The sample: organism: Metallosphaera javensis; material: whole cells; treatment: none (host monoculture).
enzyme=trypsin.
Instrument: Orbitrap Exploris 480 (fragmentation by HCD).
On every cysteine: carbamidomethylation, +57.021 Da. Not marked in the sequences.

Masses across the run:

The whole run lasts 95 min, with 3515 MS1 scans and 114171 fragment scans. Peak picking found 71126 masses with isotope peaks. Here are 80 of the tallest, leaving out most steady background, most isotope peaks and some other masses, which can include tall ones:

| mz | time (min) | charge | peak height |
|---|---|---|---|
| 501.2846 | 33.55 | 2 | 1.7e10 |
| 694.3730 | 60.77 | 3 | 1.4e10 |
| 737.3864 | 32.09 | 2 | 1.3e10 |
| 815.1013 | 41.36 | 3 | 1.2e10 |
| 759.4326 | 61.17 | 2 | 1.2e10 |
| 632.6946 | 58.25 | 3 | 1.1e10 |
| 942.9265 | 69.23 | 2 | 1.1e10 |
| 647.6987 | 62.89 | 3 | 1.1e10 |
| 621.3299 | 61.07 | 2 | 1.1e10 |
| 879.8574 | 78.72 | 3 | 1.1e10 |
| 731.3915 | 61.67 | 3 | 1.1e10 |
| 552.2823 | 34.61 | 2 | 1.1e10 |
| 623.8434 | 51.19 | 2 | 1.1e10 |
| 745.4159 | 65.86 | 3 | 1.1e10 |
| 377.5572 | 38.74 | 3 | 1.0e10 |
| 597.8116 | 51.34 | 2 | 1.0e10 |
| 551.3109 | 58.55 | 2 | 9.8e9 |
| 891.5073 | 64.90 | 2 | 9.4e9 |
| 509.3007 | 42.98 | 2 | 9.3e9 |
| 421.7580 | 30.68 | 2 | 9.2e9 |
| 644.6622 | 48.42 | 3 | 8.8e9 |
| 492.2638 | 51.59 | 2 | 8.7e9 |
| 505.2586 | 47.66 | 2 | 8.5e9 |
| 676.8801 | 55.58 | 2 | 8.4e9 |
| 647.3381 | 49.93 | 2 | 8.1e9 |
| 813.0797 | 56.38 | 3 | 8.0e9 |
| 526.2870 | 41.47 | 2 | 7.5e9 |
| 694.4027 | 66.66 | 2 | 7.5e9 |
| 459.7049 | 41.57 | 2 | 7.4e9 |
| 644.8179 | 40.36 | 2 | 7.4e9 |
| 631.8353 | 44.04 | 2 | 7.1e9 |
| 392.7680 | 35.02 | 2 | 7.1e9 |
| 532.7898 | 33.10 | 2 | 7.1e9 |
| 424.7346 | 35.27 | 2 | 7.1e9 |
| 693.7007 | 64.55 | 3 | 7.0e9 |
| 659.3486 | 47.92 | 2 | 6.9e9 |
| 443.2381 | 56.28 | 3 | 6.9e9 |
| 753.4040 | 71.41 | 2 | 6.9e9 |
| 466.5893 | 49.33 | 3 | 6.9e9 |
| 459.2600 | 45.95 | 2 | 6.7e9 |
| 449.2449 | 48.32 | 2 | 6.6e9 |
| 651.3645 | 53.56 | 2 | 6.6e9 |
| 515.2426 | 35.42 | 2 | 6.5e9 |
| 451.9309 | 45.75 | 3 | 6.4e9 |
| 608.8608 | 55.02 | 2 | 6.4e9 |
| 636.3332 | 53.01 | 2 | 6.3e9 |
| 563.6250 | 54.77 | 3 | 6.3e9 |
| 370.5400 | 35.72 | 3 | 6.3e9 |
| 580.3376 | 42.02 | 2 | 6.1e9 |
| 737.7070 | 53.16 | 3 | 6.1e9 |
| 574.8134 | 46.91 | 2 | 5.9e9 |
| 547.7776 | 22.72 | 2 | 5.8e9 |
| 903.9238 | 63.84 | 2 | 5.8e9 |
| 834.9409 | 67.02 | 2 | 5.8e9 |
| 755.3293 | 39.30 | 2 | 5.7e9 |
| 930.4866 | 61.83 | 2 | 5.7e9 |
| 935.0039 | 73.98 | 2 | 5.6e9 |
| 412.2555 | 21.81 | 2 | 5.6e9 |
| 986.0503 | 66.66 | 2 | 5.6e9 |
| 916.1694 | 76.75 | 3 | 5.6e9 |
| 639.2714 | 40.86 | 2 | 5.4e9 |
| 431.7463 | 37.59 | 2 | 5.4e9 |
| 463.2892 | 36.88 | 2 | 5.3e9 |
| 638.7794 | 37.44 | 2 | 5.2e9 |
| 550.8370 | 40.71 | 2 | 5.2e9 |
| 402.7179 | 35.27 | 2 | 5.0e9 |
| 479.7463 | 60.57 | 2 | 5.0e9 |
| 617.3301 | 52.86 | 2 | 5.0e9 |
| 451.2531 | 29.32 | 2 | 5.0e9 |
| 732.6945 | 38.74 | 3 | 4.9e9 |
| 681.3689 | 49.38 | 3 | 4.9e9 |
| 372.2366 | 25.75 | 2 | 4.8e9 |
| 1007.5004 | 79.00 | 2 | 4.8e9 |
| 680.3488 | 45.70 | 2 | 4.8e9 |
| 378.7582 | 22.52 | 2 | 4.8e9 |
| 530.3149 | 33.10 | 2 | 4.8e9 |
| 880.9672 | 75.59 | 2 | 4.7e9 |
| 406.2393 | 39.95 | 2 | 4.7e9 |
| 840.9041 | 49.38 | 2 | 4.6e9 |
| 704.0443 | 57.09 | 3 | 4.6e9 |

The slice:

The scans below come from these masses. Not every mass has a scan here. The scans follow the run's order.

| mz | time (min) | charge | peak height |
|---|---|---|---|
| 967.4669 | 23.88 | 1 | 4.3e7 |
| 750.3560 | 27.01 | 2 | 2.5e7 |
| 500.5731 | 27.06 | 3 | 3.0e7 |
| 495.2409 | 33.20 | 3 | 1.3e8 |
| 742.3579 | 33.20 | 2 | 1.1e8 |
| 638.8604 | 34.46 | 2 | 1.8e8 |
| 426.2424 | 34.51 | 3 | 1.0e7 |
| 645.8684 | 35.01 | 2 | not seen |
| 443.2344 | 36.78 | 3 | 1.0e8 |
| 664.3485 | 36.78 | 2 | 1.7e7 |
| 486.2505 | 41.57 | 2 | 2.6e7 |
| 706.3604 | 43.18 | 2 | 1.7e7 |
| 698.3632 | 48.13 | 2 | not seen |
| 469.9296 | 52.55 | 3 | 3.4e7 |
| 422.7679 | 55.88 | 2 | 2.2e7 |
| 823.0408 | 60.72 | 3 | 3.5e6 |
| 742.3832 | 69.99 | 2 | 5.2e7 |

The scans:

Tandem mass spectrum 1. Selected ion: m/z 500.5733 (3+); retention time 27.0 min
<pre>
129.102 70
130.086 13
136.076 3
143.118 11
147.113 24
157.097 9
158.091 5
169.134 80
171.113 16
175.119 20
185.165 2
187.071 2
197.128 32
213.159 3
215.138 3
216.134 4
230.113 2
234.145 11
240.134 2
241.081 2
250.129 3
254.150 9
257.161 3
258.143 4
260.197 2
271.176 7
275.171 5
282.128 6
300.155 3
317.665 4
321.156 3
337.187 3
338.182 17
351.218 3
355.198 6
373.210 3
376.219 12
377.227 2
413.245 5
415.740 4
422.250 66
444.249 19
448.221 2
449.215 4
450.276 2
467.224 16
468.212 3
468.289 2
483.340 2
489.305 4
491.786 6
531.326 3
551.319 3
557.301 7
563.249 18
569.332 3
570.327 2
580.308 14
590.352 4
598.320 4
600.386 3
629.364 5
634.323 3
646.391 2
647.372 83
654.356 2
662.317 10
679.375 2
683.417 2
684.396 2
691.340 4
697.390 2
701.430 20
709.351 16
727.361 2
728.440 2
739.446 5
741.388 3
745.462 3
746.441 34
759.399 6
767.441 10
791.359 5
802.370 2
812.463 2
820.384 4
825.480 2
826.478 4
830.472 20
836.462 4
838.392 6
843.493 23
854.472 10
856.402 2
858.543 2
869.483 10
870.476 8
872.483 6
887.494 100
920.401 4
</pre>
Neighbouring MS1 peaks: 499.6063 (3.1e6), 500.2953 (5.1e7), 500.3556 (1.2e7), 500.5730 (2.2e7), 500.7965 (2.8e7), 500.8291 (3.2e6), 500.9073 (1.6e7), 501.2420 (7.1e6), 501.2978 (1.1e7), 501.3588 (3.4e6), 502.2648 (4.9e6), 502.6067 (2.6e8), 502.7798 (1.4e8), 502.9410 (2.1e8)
Explained peaks:
136.076,Imm-Y
158.091,y1-NH3
175.119,y1
282.128,b5++
321.156,y2-NH3
338.182,y2
448.221,b4
449.215,y3-H2O
467.224,y3
563.249,b5
580.308,y4
598.320,b6-CH4SO
634.323,a6
662.317,b6
691.340,y5-H2O
709.351,y5
727.361,b7-CH4SO
791.359,b7
820.384,y6-H2O
838.392,y6
856.402,b8-CH4SO
920.401,b8
Peptide: SM[Oxidation]K[Methyl]ADVEEIEYR
Probability correct: 0.80
Alternative assignments: -

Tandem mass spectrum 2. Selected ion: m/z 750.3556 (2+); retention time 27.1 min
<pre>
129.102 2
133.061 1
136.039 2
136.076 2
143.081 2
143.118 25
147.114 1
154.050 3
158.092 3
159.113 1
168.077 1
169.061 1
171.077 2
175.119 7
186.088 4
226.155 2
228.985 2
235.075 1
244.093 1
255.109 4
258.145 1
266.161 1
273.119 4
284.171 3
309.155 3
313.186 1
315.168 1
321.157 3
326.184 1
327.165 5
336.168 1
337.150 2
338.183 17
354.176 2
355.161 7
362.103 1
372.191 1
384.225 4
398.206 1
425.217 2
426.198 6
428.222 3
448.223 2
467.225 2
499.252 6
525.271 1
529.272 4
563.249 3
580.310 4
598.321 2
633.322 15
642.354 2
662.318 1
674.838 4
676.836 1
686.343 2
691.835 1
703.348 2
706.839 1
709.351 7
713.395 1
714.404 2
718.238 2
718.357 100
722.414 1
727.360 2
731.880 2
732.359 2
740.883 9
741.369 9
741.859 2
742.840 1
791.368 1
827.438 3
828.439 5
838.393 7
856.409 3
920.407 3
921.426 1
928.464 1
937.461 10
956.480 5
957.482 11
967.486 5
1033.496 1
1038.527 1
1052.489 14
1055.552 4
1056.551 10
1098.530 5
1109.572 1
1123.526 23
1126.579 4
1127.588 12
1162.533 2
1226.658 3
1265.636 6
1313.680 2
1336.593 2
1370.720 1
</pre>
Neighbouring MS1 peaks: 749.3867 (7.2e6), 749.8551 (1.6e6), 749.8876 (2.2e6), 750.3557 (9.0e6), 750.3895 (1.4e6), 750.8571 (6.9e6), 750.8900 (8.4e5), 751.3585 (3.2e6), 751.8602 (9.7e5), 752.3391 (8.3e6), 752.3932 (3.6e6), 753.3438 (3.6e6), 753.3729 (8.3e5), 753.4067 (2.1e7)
Explained peaks:
136.076,Imm-Y
158.092,y1-NH3
171.077,b2-CH4SO
175.119,y1
235.075,b2
313.186,b3-CH4SO
321.157,y2-NH3
338.183,y2
384.225,b4-CH4SO
448.223,b4
467.225,y3
499.252,b5-CH4SO
563.249,b5
580.310,y4
598.321,b6-CH4SO
633.322,y10++
662.318,b6
674.838,y11-CH4SO++
706.839,y11++
709.351,y5
718.357,precursor-CH4SO++
727.360,b7-CH4SO
791.368,b7
838.393,y6
856.409,b8-CH4SO
920.407,b8
937.461,y7
1033.496,b9
1052.489,y8
1098.530,b10-CH4SO
1123.526,y9
1162.533,b10
1265.636,y10
Peptide: SM[Oxidation]K[Methyl]ADVEEIEYR
Probability correct: 0.90
Alternative assignments: -

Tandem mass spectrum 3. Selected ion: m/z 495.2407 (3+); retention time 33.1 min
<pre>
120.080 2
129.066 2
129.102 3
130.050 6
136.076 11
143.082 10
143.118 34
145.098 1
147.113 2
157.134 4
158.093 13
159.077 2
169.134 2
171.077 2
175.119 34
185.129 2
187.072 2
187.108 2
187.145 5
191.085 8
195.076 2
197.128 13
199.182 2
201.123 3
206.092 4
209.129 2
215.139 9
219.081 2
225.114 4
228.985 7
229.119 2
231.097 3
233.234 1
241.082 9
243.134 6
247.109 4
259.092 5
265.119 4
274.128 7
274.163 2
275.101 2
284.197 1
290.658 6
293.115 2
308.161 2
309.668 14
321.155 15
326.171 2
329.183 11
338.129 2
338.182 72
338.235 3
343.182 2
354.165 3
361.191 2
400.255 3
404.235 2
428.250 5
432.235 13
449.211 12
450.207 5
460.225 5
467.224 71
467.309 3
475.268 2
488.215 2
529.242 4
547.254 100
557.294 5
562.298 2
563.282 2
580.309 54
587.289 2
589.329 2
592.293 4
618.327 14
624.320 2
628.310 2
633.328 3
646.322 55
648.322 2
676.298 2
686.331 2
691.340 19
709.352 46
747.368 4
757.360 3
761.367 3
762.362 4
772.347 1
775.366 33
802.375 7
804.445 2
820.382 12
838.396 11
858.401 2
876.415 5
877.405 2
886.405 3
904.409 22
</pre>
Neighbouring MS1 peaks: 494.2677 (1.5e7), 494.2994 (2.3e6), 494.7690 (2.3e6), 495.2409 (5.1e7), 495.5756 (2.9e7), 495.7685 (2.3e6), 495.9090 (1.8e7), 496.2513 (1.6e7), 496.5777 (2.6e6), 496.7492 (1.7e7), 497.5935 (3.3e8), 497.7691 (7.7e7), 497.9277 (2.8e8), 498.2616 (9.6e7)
Compared with scan 2, the neutral mass is about 16.00 Da lighter. The peaks in common include scan 2's y1, y2, y3, y4, y5, y6 and y10++. Shifted by that mass: that scan's b2 to 219.081, b5 to 547.254, b6 to 646.322, b7 to 775.366, b8 to 904.409.
Explained peaks:
136.076,Imm-Y
158.093,y1-NH3
159.077,internal AD-CO
175.119,y1
187.072,internal AD
191.085,a2
201.123,internal VE-CO
215.139,internal EI-CO
219.081,b2
225.114,y3-H2O++
229.119,internal VE
231.097,internal EE-CO
241.082,internal EE-H2O
243.134,internal EI
259.092,internal EE
265.119,internal EY-CO
274.128,b5++
275.101,internal EY-H2O
290.658,y4++
293.115,internal EY
321.155,y2-NH3
329.183,internal K[Methyl]AD
338.182,y2
343.182,b3-H2O
361.191,b3
428.250,internal K[Methyl]ADV
449.211,y3-H2O
460.225,y7-H2O++
467.224,y3
529.242,b5-H2O
547.254,b5
562.298,y4-H2O
563.282,y4-NH3
580.309,y4
618.327,a6
624.320,y10-H2O++
628.310,b6-H2O
633.328,y10++
646.322,b6
691.340,y5-H2O
709.352,y5
747.368,a7
757.360,b7-H2O
775.366,b7
820.382,y6-H2O
838.396,y6
876.415,a8
886.405,b8-H2O
904.409,b8
Peptide: SMK[Methyl]ADVEEIEYR
Probability correct: 0.90
Alternative assignments: -

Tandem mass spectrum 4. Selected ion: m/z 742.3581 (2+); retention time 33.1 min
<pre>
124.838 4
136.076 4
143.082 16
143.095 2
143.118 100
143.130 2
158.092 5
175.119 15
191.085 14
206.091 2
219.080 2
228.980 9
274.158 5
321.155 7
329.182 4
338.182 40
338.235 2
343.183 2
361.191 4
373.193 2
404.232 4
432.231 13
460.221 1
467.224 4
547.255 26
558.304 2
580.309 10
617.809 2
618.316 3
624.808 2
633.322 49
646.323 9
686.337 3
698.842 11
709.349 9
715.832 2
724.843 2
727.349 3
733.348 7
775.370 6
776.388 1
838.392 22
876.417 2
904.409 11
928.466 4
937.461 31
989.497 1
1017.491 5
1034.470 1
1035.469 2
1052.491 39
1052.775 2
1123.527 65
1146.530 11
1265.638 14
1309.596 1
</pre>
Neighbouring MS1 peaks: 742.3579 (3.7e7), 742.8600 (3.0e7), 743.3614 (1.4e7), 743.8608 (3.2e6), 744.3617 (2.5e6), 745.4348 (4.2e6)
The same neutral mass as scan 3, in a different charge state and at about the same time. The peaks in common include that scan's b8, y1, y2, y3, y4, y5, y6 and y10++.
Explained peaks:
136.076,Imm-Y
158.092,y1-NH3
175.119,y1
191.085,a2
219.080,b2
274.158,internal MK[Methyl]
321.155,y2-NH3
329.182,internal K[Methyl]AD
338.182,y2
343.183,b3-H2O
361.191,b3
404.232,a4
432.231,b4
460.221,internal MK[Methyl]AD
467.224,y3
547.255,b5
580.309,y4
624.808,y10-NH3++
633.322,y10++
646.323,b6
698.842,y11++
709.349,y5
733.348,precursor-H2O++
775.370,b7
838.392,y6
876.417,a8
904.409,b8
937.461,y7
989.497,a9
1017.491,b9
1034.470,y8-H2O
1035.469,y8-NH3
1052.491,y8
1123.527,y9
1146.530,b10
1265.638,y10
1309.596,b11
Peptide: SMK[Methyl]ADVEEIEYR
Probability correct: 0.90
Alternative assignments: -

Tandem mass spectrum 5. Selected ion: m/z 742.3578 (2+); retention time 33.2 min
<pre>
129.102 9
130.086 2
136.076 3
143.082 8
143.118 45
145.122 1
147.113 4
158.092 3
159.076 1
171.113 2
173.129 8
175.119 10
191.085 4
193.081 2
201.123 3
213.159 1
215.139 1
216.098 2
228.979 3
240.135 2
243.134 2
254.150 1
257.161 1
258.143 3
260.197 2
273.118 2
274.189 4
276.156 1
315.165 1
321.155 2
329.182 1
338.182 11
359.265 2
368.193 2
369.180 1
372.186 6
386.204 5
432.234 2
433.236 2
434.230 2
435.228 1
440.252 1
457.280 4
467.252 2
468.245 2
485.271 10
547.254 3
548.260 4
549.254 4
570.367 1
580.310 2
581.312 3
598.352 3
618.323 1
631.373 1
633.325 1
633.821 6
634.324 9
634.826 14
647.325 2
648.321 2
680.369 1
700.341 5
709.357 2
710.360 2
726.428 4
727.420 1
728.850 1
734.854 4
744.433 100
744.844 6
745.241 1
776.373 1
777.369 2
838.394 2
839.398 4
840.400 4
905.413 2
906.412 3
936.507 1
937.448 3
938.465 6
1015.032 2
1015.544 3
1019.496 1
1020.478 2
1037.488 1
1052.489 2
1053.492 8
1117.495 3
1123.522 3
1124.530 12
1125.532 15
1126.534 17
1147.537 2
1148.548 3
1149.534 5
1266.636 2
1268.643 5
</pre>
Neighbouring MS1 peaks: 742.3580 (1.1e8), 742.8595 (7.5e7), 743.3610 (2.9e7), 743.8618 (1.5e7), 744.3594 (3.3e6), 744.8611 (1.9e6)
Explained peaks:
136.076,Imm-Y
158.092,y1-NH3
175.119,y1
191.085,a2
321.155,y2-NH3
338.182,y2
547.254,b5
580.310,y4
633.325,y10++
709.357,y5
838.394,y6
1052.489,y8
1123.522,y9
Peptide: SMK[Methyl]ADVEEIEYR
Probability correct: 0.40
Alternative assignments: -

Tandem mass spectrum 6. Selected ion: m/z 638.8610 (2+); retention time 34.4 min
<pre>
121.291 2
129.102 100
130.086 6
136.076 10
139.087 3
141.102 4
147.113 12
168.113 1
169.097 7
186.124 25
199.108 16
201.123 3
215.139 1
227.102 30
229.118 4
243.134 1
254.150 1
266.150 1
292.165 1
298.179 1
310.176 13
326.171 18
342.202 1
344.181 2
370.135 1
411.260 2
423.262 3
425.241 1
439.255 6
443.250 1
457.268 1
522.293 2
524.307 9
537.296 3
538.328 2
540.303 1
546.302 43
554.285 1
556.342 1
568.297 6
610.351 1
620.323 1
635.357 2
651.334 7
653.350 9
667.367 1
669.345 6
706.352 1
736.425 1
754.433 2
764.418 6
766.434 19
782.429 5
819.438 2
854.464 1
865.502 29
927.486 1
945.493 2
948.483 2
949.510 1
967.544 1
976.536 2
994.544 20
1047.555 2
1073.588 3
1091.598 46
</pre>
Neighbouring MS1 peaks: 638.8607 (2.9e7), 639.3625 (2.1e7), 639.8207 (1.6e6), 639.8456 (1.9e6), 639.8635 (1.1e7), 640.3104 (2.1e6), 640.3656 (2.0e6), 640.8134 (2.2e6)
Explained peaks:
129.102,y1-H2O
130.086,y1-NH3
136.076,Imm-Y
147.113,y1
168.113,b2-H2O
169.097,b2-NH3
186.124,b2
199.108,internal PE-CO
201.123,internal EV-CO
215.139,internal TL
227.102,internal PE
229.118,internal EV
243.134,internal LE
266.150,b3-NH3
292.165,y2-H2O
310.176,y2
326.171,internal PEV
342.202,internal EVL
344.181,internal LET
423.262,y3
439.255,internal PEVL
443.250,internal VLET
457.268,internal LETL
524.307,y4
537.296,y9-H2O++
546.302,y9++
568.297,internal PEVLE
610.351,y10++
653.350,y5
669.345,internal PEVLET
766.434,y6
854.464,b8
865.502,y7
967.544,b9
976.536,y8-H2O
994.544,y8
1073.588,y9-H2O
1091.598,y9
Peptide: GKPEVLETLYK
Probability correct: 0.99
Alternative assignments: -

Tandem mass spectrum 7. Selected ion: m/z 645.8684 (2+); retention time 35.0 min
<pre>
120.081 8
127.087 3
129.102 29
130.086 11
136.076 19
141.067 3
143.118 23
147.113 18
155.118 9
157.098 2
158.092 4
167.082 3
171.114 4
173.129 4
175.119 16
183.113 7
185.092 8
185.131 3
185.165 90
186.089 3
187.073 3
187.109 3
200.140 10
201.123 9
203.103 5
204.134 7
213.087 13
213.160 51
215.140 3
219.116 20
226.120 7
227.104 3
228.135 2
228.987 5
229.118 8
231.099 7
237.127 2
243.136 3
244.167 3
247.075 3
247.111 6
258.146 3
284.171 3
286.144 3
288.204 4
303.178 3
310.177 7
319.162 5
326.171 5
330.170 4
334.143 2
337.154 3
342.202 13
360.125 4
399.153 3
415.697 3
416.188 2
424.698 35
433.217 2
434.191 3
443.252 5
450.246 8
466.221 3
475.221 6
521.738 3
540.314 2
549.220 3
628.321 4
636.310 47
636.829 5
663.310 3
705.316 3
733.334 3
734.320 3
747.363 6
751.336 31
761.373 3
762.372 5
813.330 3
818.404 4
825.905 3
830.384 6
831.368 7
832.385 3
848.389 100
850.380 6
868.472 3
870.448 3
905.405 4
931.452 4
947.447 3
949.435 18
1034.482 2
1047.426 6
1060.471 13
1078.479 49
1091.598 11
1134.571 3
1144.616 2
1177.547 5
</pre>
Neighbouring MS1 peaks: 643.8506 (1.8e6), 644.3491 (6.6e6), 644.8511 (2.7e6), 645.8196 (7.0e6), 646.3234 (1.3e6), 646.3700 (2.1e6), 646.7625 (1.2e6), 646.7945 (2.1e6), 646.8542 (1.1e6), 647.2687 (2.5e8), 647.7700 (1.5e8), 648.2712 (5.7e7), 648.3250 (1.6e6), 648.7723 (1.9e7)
Explained peaks: no ion series assigned
Peptide: unassigned

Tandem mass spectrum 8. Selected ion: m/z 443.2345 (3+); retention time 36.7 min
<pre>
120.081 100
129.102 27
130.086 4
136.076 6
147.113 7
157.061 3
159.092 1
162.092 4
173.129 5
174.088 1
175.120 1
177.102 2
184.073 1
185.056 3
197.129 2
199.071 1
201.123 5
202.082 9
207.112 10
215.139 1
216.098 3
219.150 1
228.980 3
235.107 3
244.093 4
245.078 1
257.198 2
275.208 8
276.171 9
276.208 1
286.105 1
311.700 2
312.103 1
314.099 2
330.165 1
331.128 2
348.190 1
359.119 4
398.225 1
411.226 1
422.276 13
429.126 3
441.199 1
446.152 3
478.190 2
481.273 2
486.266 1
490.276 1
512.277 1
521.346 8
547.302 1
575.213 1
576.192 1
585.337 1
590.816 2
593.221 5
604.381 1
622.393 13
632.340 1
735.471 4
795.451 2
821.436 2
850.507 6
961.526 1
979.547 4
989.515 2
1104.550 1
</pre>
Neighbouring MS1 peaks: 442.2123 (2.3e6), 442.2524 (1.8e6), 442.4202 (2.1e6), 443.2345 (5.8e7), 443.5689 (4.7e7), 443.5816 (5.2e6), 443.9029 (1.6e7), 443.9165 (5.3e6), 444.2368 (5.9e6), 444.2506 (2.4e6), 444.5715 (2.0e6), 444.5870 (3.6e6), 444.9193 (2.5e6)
Explained peaks:
120.081,Imm-F
129.102,y1-H2O
130.086,y1-NH3
147.113,y1
173.129,internal TV-CO
174.088,internal SN-CO
184.073,internal SN-H2O
197.129,internal LT-H2O
201.123,internal TV
202.082,internal SN
207.112,a2
215.139,internal LT
216.098,internal NE-CO
235.107,b2
244.093,internal NE
245.078,internal ED
257.198,y2-H2O
275.208,y2
276.171,internal FK
311.700,y5++
330.165,internal DLT
331.128,internal SNE
348.190,internal TVF
359.119,internal NED
422.276,y3
446.152,internal SNED
478.190,b4
481.273,y8-H2O++
490.276,y8++
521.346,y4
547.302,y9++
575.213,b5-H2O
576.192,b5-NH3
590.816,y10++
593.221,b5
604.381,y5-H2O
622.393,y5
735.471,y6
850.507,y7
979.547,y8
Peptide: FSNEDLTVFKK
Probability correct: 0.99
Alternative assignments: -

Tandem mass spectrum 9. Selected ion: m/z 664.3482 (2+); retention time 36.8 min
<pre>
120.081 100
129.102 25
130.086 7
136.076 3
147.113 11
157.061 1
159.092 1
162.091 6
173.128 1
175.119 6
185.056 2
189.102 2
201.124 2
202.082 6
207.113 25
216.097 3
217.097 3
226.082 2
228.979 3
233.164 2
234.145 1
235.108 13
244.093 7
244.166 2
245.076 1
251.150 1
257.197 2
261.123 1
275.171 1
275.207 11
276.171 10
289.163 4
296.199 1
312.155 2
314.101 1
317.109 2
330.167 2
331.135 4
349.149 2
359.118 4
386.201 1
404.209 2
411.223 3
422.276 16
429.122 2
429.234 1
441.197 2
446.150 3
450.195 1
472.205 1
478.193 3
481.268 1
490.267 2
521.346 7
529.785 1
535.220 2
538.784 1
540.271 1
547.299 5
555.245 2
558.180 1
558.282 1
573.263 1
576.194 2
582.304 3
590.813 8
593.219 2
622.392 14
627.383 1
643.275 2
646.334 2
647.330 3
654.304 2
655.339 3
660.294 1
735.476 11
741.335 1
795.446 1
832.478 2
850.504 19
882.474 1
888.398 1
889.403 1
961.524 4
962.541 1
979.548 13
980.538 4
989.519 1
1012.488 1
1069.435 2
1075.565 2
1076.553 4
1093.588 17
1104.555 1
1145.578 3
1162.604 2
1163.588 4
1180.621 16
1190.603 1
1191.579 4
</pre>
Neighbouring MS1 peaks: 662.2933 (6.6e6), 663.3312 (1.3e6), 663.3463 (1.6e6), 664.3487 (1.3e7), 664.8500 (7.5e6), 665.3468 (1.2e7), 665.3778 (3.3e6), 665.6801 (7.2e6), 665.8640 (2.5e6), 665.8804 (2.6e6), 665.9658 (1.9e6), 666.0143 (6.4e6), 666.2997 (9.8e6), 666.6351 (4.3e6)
The same neutral mass as scan 8, in a different charge state and at about the same time. Shared peaks include that scan's y3, y4, y5, y6, y7, y8, y9++ and y10++.
Explained peaks:
120.081,Imm-F
129.102,y1-H2O
130.086,y1-NH3
147.113,y1
173.128,internal TV-CO
201.124,internal TV
202.082,internal SN
207.113,a2
216.097,internal NE-CO
217.097,b2-H2O
226.082,internal NE-H2O
235.108,b2
244.093,internal NE
245.076,internal ED
257.197,y2-H2O
275.207,y2
276.171,internal FK
312.155,internal DLT-H2O
330.167,internal DLT
349.149,b3
359.118,internal NED
422.276,y3
429.234,internal DLTV
446.150,internal SNED
450.195,a4
472.205,internal NEDL
478.193,b4
481.268,y8-H2O++
521.346,y4
538.784,y9-NH3++
547.299,y9++
576.194,b5-NH3
582.304,y10-NH3++
590.813,y10++
593.219,b5
622.392,y5
655.339,precursor-H2O++
735.476,y6
850.504,y7
979.548,y8
1076.553,y9-NH3
1093.588,y9
1162.604,y10-H2O
1180.621,y10
Peptide: FSNEDLTVFKK
Probability correct: 0.99
Alternative assignments: -

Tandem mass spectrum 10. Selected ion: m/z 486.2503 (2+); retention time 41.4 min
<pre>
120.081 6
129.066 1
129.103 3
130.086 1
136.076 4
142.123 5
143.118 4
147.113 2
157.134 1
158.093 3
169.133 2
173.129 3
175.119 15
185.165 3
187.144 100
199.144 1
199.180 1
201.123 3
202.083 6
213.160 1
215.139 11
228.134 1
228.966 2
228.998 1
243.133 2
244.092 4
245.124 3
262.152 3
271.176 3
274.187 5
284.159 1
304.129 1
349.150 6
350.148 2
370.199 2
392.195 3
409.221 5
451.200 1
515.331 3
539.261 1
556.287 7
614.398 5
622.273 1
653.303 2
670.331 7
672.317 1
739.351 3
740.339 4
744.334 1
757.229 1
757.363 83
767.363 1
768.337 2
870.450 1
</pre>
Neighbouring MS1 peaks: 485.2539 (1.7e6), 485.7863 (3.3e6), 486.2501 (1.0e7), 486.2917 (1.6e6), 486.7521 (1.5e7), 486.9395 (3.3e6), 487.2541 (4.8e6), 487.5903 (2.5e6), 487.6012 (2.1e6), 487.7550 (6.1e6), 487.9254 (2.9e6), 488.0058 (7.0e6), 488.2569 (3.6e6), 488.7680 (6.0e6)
Explained peaks:
120.081,Imm-F
158.093,y1-NH3
173.129,internal IS-CO
175.119,y1
187.144,a2
201.123,internal IS
202.083,internal SN
215.139,b2
245.124,y2-NH3
262.152,y2
284.159,b3-H2O
349.150,internal SNF
392.195,y3-NH3
409.221,y3
539.261,y4-NH3
556.287,y4
653.303,y5-NH3
670.331,y5
739.351,y6-H2O
740.339,y6-NH3
757.363,y6
870.450,y7
Peptide: TISNFFSR
Probability correct: 0.99
Alternative assignments: -

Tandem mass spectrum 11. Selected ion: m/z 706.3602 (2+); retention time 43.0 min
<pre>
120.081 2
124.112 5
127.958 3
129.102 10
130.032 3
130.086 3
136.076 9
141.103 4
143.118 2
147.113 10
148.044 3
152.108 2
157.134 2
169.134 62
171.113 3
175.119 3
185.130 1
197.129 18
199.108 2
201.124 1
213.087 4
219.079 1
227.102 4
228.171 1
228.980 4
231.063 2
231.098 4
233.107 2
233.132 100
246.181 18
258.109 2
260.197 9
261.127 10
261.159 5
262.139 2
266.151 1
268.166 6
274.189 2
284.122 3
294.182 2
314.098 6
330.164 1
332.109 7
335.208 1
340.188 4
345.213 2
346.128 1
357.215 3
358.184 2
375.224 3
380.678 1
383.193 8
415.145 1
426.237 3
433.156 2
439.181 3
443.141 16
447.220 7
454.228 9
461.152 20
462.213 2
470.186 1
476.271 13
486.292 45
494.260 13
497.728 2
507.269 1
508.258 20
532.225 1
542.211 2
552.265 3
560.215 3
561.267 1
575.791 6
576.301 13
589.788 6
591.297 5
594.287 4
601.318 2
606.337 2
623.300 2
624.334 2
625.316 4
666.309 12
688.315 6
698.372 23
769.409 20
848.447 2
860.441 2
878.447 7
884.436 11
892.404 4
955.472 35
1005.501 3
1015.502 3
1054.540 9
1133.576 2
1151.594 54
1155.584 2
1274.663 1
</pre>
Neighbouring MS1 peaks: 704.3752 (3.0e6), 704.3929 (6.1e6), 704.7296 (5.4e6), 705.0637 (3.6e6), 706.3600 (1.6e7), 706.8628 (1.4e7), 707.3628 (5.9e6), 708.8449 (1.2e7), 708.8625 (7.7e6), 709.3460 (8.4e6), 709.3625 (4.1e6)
Explained peaks:
129.102,y1-H2O
130.086,y1-NH3
143.118,internal VA-CO
147.113,y1
171.113,internal VA
197.129,b2-CH4SO
199.108,internal PE-CO
213.087,internal PD
227.102,internal PE
233.132,a2
258.109,internal ADA
260.197,y2
261.127,b2
268.166,internal PVA
284.122,internal DAP
294.182,b3-CH4SO
340.188,internal PEL
358.184,b3
383.193,internal PVAD
439.181,internal PDPE
454.228,internal PVADA
486.292,y4
552.265,internal PDPEL
576.301,y11++
601.318,y5
624.334,y12-NH3++
698.372,y6
769.409,y7
884.436,y8
955.472,y9
1054.540,y10
1133.576,y11-H2O
1151.594,y11
Peptide: M[Oxidation]IPVADAPDPELK
Probability correct: 0.99
Alternative assignments: -

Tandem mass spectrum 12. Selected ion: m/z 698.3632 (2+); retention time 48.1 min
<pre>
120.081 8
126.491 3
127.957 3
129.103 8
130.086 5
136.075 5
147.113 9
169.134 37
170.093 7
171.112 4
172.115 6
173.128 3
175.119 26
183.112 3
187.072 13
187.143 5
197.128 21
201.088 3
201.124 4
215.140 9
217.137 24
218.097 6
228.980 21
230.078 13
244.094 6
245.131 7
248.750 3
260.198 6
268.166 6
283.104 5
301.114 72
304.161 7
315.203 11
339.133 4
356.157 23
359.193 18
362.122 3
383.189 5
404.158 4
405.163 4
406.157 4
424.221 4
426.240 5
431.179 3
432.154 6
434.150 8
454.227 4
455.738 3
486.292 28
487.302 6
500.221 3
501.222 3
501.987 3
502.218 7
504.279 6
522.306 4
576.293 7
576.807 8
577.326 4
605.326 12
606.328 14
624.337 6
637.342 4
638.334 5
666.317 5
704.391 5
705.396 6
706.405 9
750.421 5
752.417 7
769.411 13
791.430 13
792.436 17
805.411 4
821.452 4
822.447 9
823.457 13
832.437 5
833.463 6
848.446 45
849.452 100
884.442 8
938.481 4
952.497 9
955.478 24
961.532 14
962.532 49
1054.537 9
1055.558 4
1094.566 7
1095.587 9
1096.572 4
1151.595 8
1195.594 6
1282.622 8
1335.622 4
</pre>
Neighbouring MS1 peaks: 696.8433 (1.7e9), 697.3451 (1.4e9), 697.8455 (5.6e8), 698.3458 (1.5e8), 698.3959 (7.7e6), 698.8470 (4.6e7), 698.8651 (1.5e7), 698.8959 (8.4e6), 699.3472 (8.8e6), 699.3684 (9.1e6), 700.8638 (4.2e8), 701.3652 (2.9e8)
Compared with scan 11, the neutral mass is about 15.99 Da lighter. The peaks in common include scan 11's y2, y4, y7, y8, y9, y10, y11 and y11++. Moved by the same mass: that scan's b2 to 245.131.
Explained peaks:
129.103,y1-H2O
130.086,y1-NH3
147.113,y1
217.137,a2
245.131,b2
260.198,y2
486.292,y4
576.293,y11++
624.337,y12-NH3++
769.411,y7
884.442,y8
955.478,y9
1054.537,y10
1151.595,y11
Peptide: MIPVADAPDPELK
Probability correct: 0.90
Alternative assignments: -

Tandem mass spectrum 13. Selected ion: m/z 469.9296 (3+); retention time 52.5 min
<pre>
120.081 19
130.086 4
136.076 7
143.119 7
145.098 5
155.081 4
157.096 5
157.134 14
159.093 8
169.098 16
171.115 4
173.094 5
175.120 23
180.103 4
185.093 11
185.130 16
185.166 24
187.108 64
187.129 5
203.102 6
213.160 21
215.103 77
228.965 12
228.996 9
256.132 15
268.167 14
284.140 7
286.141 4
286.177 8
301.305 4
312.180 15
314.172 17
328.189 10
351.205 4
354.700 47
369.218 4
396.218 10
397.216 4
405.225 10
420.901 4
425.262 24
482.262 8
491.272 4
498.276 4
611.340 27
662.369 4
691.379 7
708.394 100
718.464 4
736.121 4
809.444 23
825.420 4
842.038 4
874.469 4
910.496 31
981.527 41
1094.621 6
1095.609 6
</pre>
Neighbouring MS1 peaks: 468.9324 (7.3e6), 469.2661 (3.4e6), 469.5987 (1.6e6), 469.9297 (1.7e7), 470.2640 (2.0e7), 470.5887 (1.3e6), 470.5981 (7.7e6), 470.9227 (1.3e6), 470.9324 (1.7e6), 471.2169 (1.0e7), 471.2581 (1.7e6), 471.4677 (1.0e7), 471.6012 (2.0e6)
Explained peaks:
145.098,internal AT-CO
155.081,internal AT-H2O
157.134,internal LA-CO
159.093,Imm-W
173.094,internal AT
175.120,y1
185.093,internal TT-H2O
185.130,internal LA
185.166,internal VL-CO
187.108,a2
203.102,internal TT
213.160,internal VL
215.103,b2
284.140,internal PW
286.177,a3
312.180,y2
314.172,b3
328.189,internal DVL
354.700,y5++
396.218,y6-H2O++
405.225,y6++
425.262,y3
482.262,y8-H2O++
491.272,y8++
498.276,internal TPWL
611.340,y4
691.379,y5-NH3
708.394,y5
809.444,y6
910.496,y7
981.527,y8
1094.621,y9
Peptide: VDVLATTPWLHR
Probability correct: 0.99
Alternative assignments: -

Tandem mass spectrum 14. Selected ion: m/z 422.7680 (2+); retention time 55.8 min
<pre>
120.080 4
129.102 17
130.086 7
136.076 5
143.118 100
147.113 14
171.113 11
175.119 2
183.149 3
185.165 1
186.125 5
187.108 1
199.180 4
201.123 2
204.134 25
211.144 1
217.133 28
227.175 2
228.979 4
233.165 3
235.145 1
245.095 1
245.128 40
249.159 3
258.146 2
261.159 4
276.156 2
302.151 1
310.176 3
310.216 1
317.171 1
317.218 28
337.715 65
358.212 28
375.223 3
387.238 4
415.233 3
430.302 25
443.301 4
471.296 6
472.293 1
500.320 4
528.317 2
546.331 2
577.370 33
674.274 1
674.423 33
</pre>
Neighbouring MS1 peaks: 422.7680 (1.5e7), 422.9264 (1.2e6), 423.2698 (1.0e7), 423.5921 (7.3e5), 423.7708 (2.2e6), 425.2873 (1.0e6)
Explained peaks:
120.080,Imm-F
129.102,y1-H2O
130.086,y1-NH3
143.118,a2
147.113,y1
171.113,b2
183.149,internal IP-CO
186.125,y2-H2O
187.108,y2-NH3
199.180,internal IL-CO
204.134,y2
211.144,internal IP
217.133,internal PF-CO
227.175,internal IL
233.165,internal FI-CO
245.128,internal PF
261.159,internal FI
317.218,y3
337.715,y6++
358.212,internal IPF
387.238,a4
415.233,b4
430.302,y4
471.296,internal IPFI
500.320,a5
528.317,b5
577.370,y5
674.423,y6
Peptide: GIPFILGK
Probability correct: 0.99
Alternative assignments: -

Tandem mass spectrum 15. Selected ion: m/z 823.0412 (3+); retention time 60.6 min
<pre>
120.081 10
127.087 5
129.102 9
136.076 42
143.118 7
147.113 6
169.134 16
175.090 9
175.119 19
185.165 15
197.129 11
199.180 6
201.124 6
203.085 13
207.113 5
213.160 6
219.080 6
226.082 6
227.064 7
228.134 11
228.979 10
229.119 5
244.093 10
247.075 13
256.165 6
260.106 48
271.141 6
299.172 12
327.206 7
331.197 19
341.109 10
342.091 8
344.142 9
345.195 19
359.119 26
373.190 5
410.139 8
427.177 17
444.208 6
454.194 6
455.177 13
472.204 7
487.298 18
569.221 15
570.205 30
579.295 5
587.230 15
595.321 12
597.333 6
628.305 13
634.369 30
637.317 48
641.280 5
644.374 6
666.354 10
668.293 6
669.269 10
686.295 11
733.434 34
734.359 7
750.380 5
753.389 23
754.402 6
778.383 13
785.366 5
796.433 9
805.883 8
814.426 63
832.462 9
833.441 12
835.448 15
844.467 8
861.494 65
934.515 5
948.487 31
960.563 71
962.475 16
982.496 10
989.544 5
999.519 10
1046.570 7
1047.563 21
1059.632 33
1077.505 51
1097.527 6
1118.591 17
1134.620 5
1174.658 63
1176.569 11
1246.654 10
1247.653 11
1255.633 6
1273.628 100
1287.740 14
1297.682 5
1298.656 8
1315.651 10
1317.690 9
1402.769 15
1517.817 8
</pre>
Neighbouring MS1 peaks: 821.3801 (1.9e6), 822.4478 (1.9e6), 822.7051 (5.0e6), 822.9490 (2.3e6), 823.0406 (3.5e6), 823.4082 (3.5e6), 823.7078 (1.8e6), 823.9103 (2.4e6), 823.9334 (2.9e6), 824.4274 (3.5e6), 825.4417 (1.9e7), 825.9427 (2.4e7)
Explained peaks:
120.081,Imm-F
136.076,Imm-Y
175.119,y1
219.080,a2
247.075,b2
410.139,b3
595.321,y5
666.354,y6
753.389,y7
982.496,y10
1097.527,y11
Peptide: MDYYAIVHNDFDGTASASVYAR with an M+1 precursor
Probability correct: 0.90
Alternative assignments: -

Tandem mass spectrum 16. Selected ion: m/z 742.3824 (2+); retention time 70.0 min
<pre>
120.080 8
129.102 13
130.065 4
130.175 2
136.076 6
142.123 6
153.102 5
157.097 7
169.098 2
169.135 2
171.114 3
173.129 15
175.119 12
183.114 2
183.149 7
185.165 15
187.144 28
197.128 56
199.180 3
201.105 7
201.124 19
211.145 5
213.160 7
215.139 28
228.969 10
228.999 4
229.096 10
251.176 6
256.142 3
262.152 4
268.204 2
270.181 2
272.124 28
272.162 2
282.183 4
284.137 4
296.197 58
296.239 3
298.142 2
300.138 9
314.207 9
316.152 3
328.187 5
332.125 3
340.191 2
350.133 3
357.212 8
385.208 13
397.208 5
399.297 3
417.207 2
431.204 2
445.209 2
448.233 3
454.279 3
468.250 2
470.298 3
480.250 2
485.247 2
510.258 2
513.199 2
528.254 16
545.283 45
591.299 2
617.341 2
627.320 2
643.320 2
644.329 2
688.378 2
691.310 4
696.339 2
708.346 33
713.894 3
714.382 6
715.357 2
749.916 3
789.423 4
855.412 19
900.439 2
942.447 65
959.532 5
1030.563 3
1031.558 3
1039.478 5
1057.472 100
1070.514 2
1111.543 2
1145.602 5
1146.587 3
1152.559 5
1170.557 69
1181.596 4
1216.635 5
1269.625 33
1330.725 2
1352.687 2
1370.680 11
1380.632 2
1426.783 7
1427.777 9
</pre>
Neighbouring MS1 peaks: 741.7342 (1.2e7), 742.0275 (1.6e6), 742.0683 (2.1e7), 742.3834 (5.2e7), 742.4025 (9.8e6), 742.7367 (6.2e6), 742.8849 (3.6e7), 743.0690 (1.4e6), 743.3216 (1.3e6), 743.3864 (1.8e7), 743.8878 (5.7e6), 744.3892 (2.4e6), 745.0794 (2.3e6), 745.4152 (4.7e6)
Explained peaks:
120.080,Imm-F
136.076,Imm-Y
173.129,internal TV-CO
175.119,y1
183.114,internal TV-H2O
185.165,internal VI-CO
187.144,a2
197.128,b2-H2O
201.124,internal TV
213.160,internal VI
215.139,b2
256.142,internal PW-CO
262.152,y2
284.137,internal PW
296.197,b3-H2O
298.142,internal IDS-H2O
314.207,b3
316.152,internal IDS
328.187,internal VID
332.125,internal DSF-H2O
350.133,internal DSF
431.204,y3-NH3
448.233,y3
513.199,internal DSFY
528.254,y4-NH3
545.283,y4
708.346,y5
855.412,y6
942.447,y7
1057.472,y8
1170.557,y9
1269.625,y10
1370.680,y11
Peptide: ITVIDSFYPWSR
Probability correct: 0.99
Alternative assignments: -

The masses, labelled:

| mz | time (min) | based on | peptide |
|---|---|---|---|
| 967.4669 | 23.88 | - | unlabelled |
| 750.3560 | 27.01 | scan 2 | SM[Oxidation]K[Methyl]ADVEEIEYR |
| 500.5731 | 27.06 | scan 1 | SM[Oxidation]K[Methyl]ADVEEIEYR (uncertain) |
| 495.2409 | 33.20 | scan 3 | SMK[Methyl]ADVEEIEYR |
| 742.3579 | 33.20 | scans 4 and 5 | SMK[Methyl]ADVEEIEYR |
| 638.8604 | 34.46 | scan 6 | GKPEVLETLYK |
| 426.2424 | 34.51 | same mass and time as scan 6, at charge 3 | GKPEVLETLYK |
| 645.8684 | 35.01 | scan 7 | unlabelled |
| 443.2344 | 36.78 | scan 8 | FSNEDLTVFKK |
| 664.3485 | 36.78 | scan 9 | FSNEDLTVFKK |
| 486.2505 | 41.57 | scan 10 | TISNFFSR |
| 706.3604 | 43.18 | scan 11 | M[Oxidation]IPVADAPDPELK |
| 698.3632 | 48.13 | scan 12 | MIPVADAPDPELK |
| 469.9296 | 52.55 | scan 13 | VDVLATTPWLHR |
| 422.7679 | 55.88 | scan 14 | GIPFILGK |
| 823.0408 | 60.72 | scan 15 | MDYYAIVHNDFDGTASASVYAR with an M+1 precursor |
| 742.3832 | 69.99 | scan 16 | ITVIDSFYPWSR |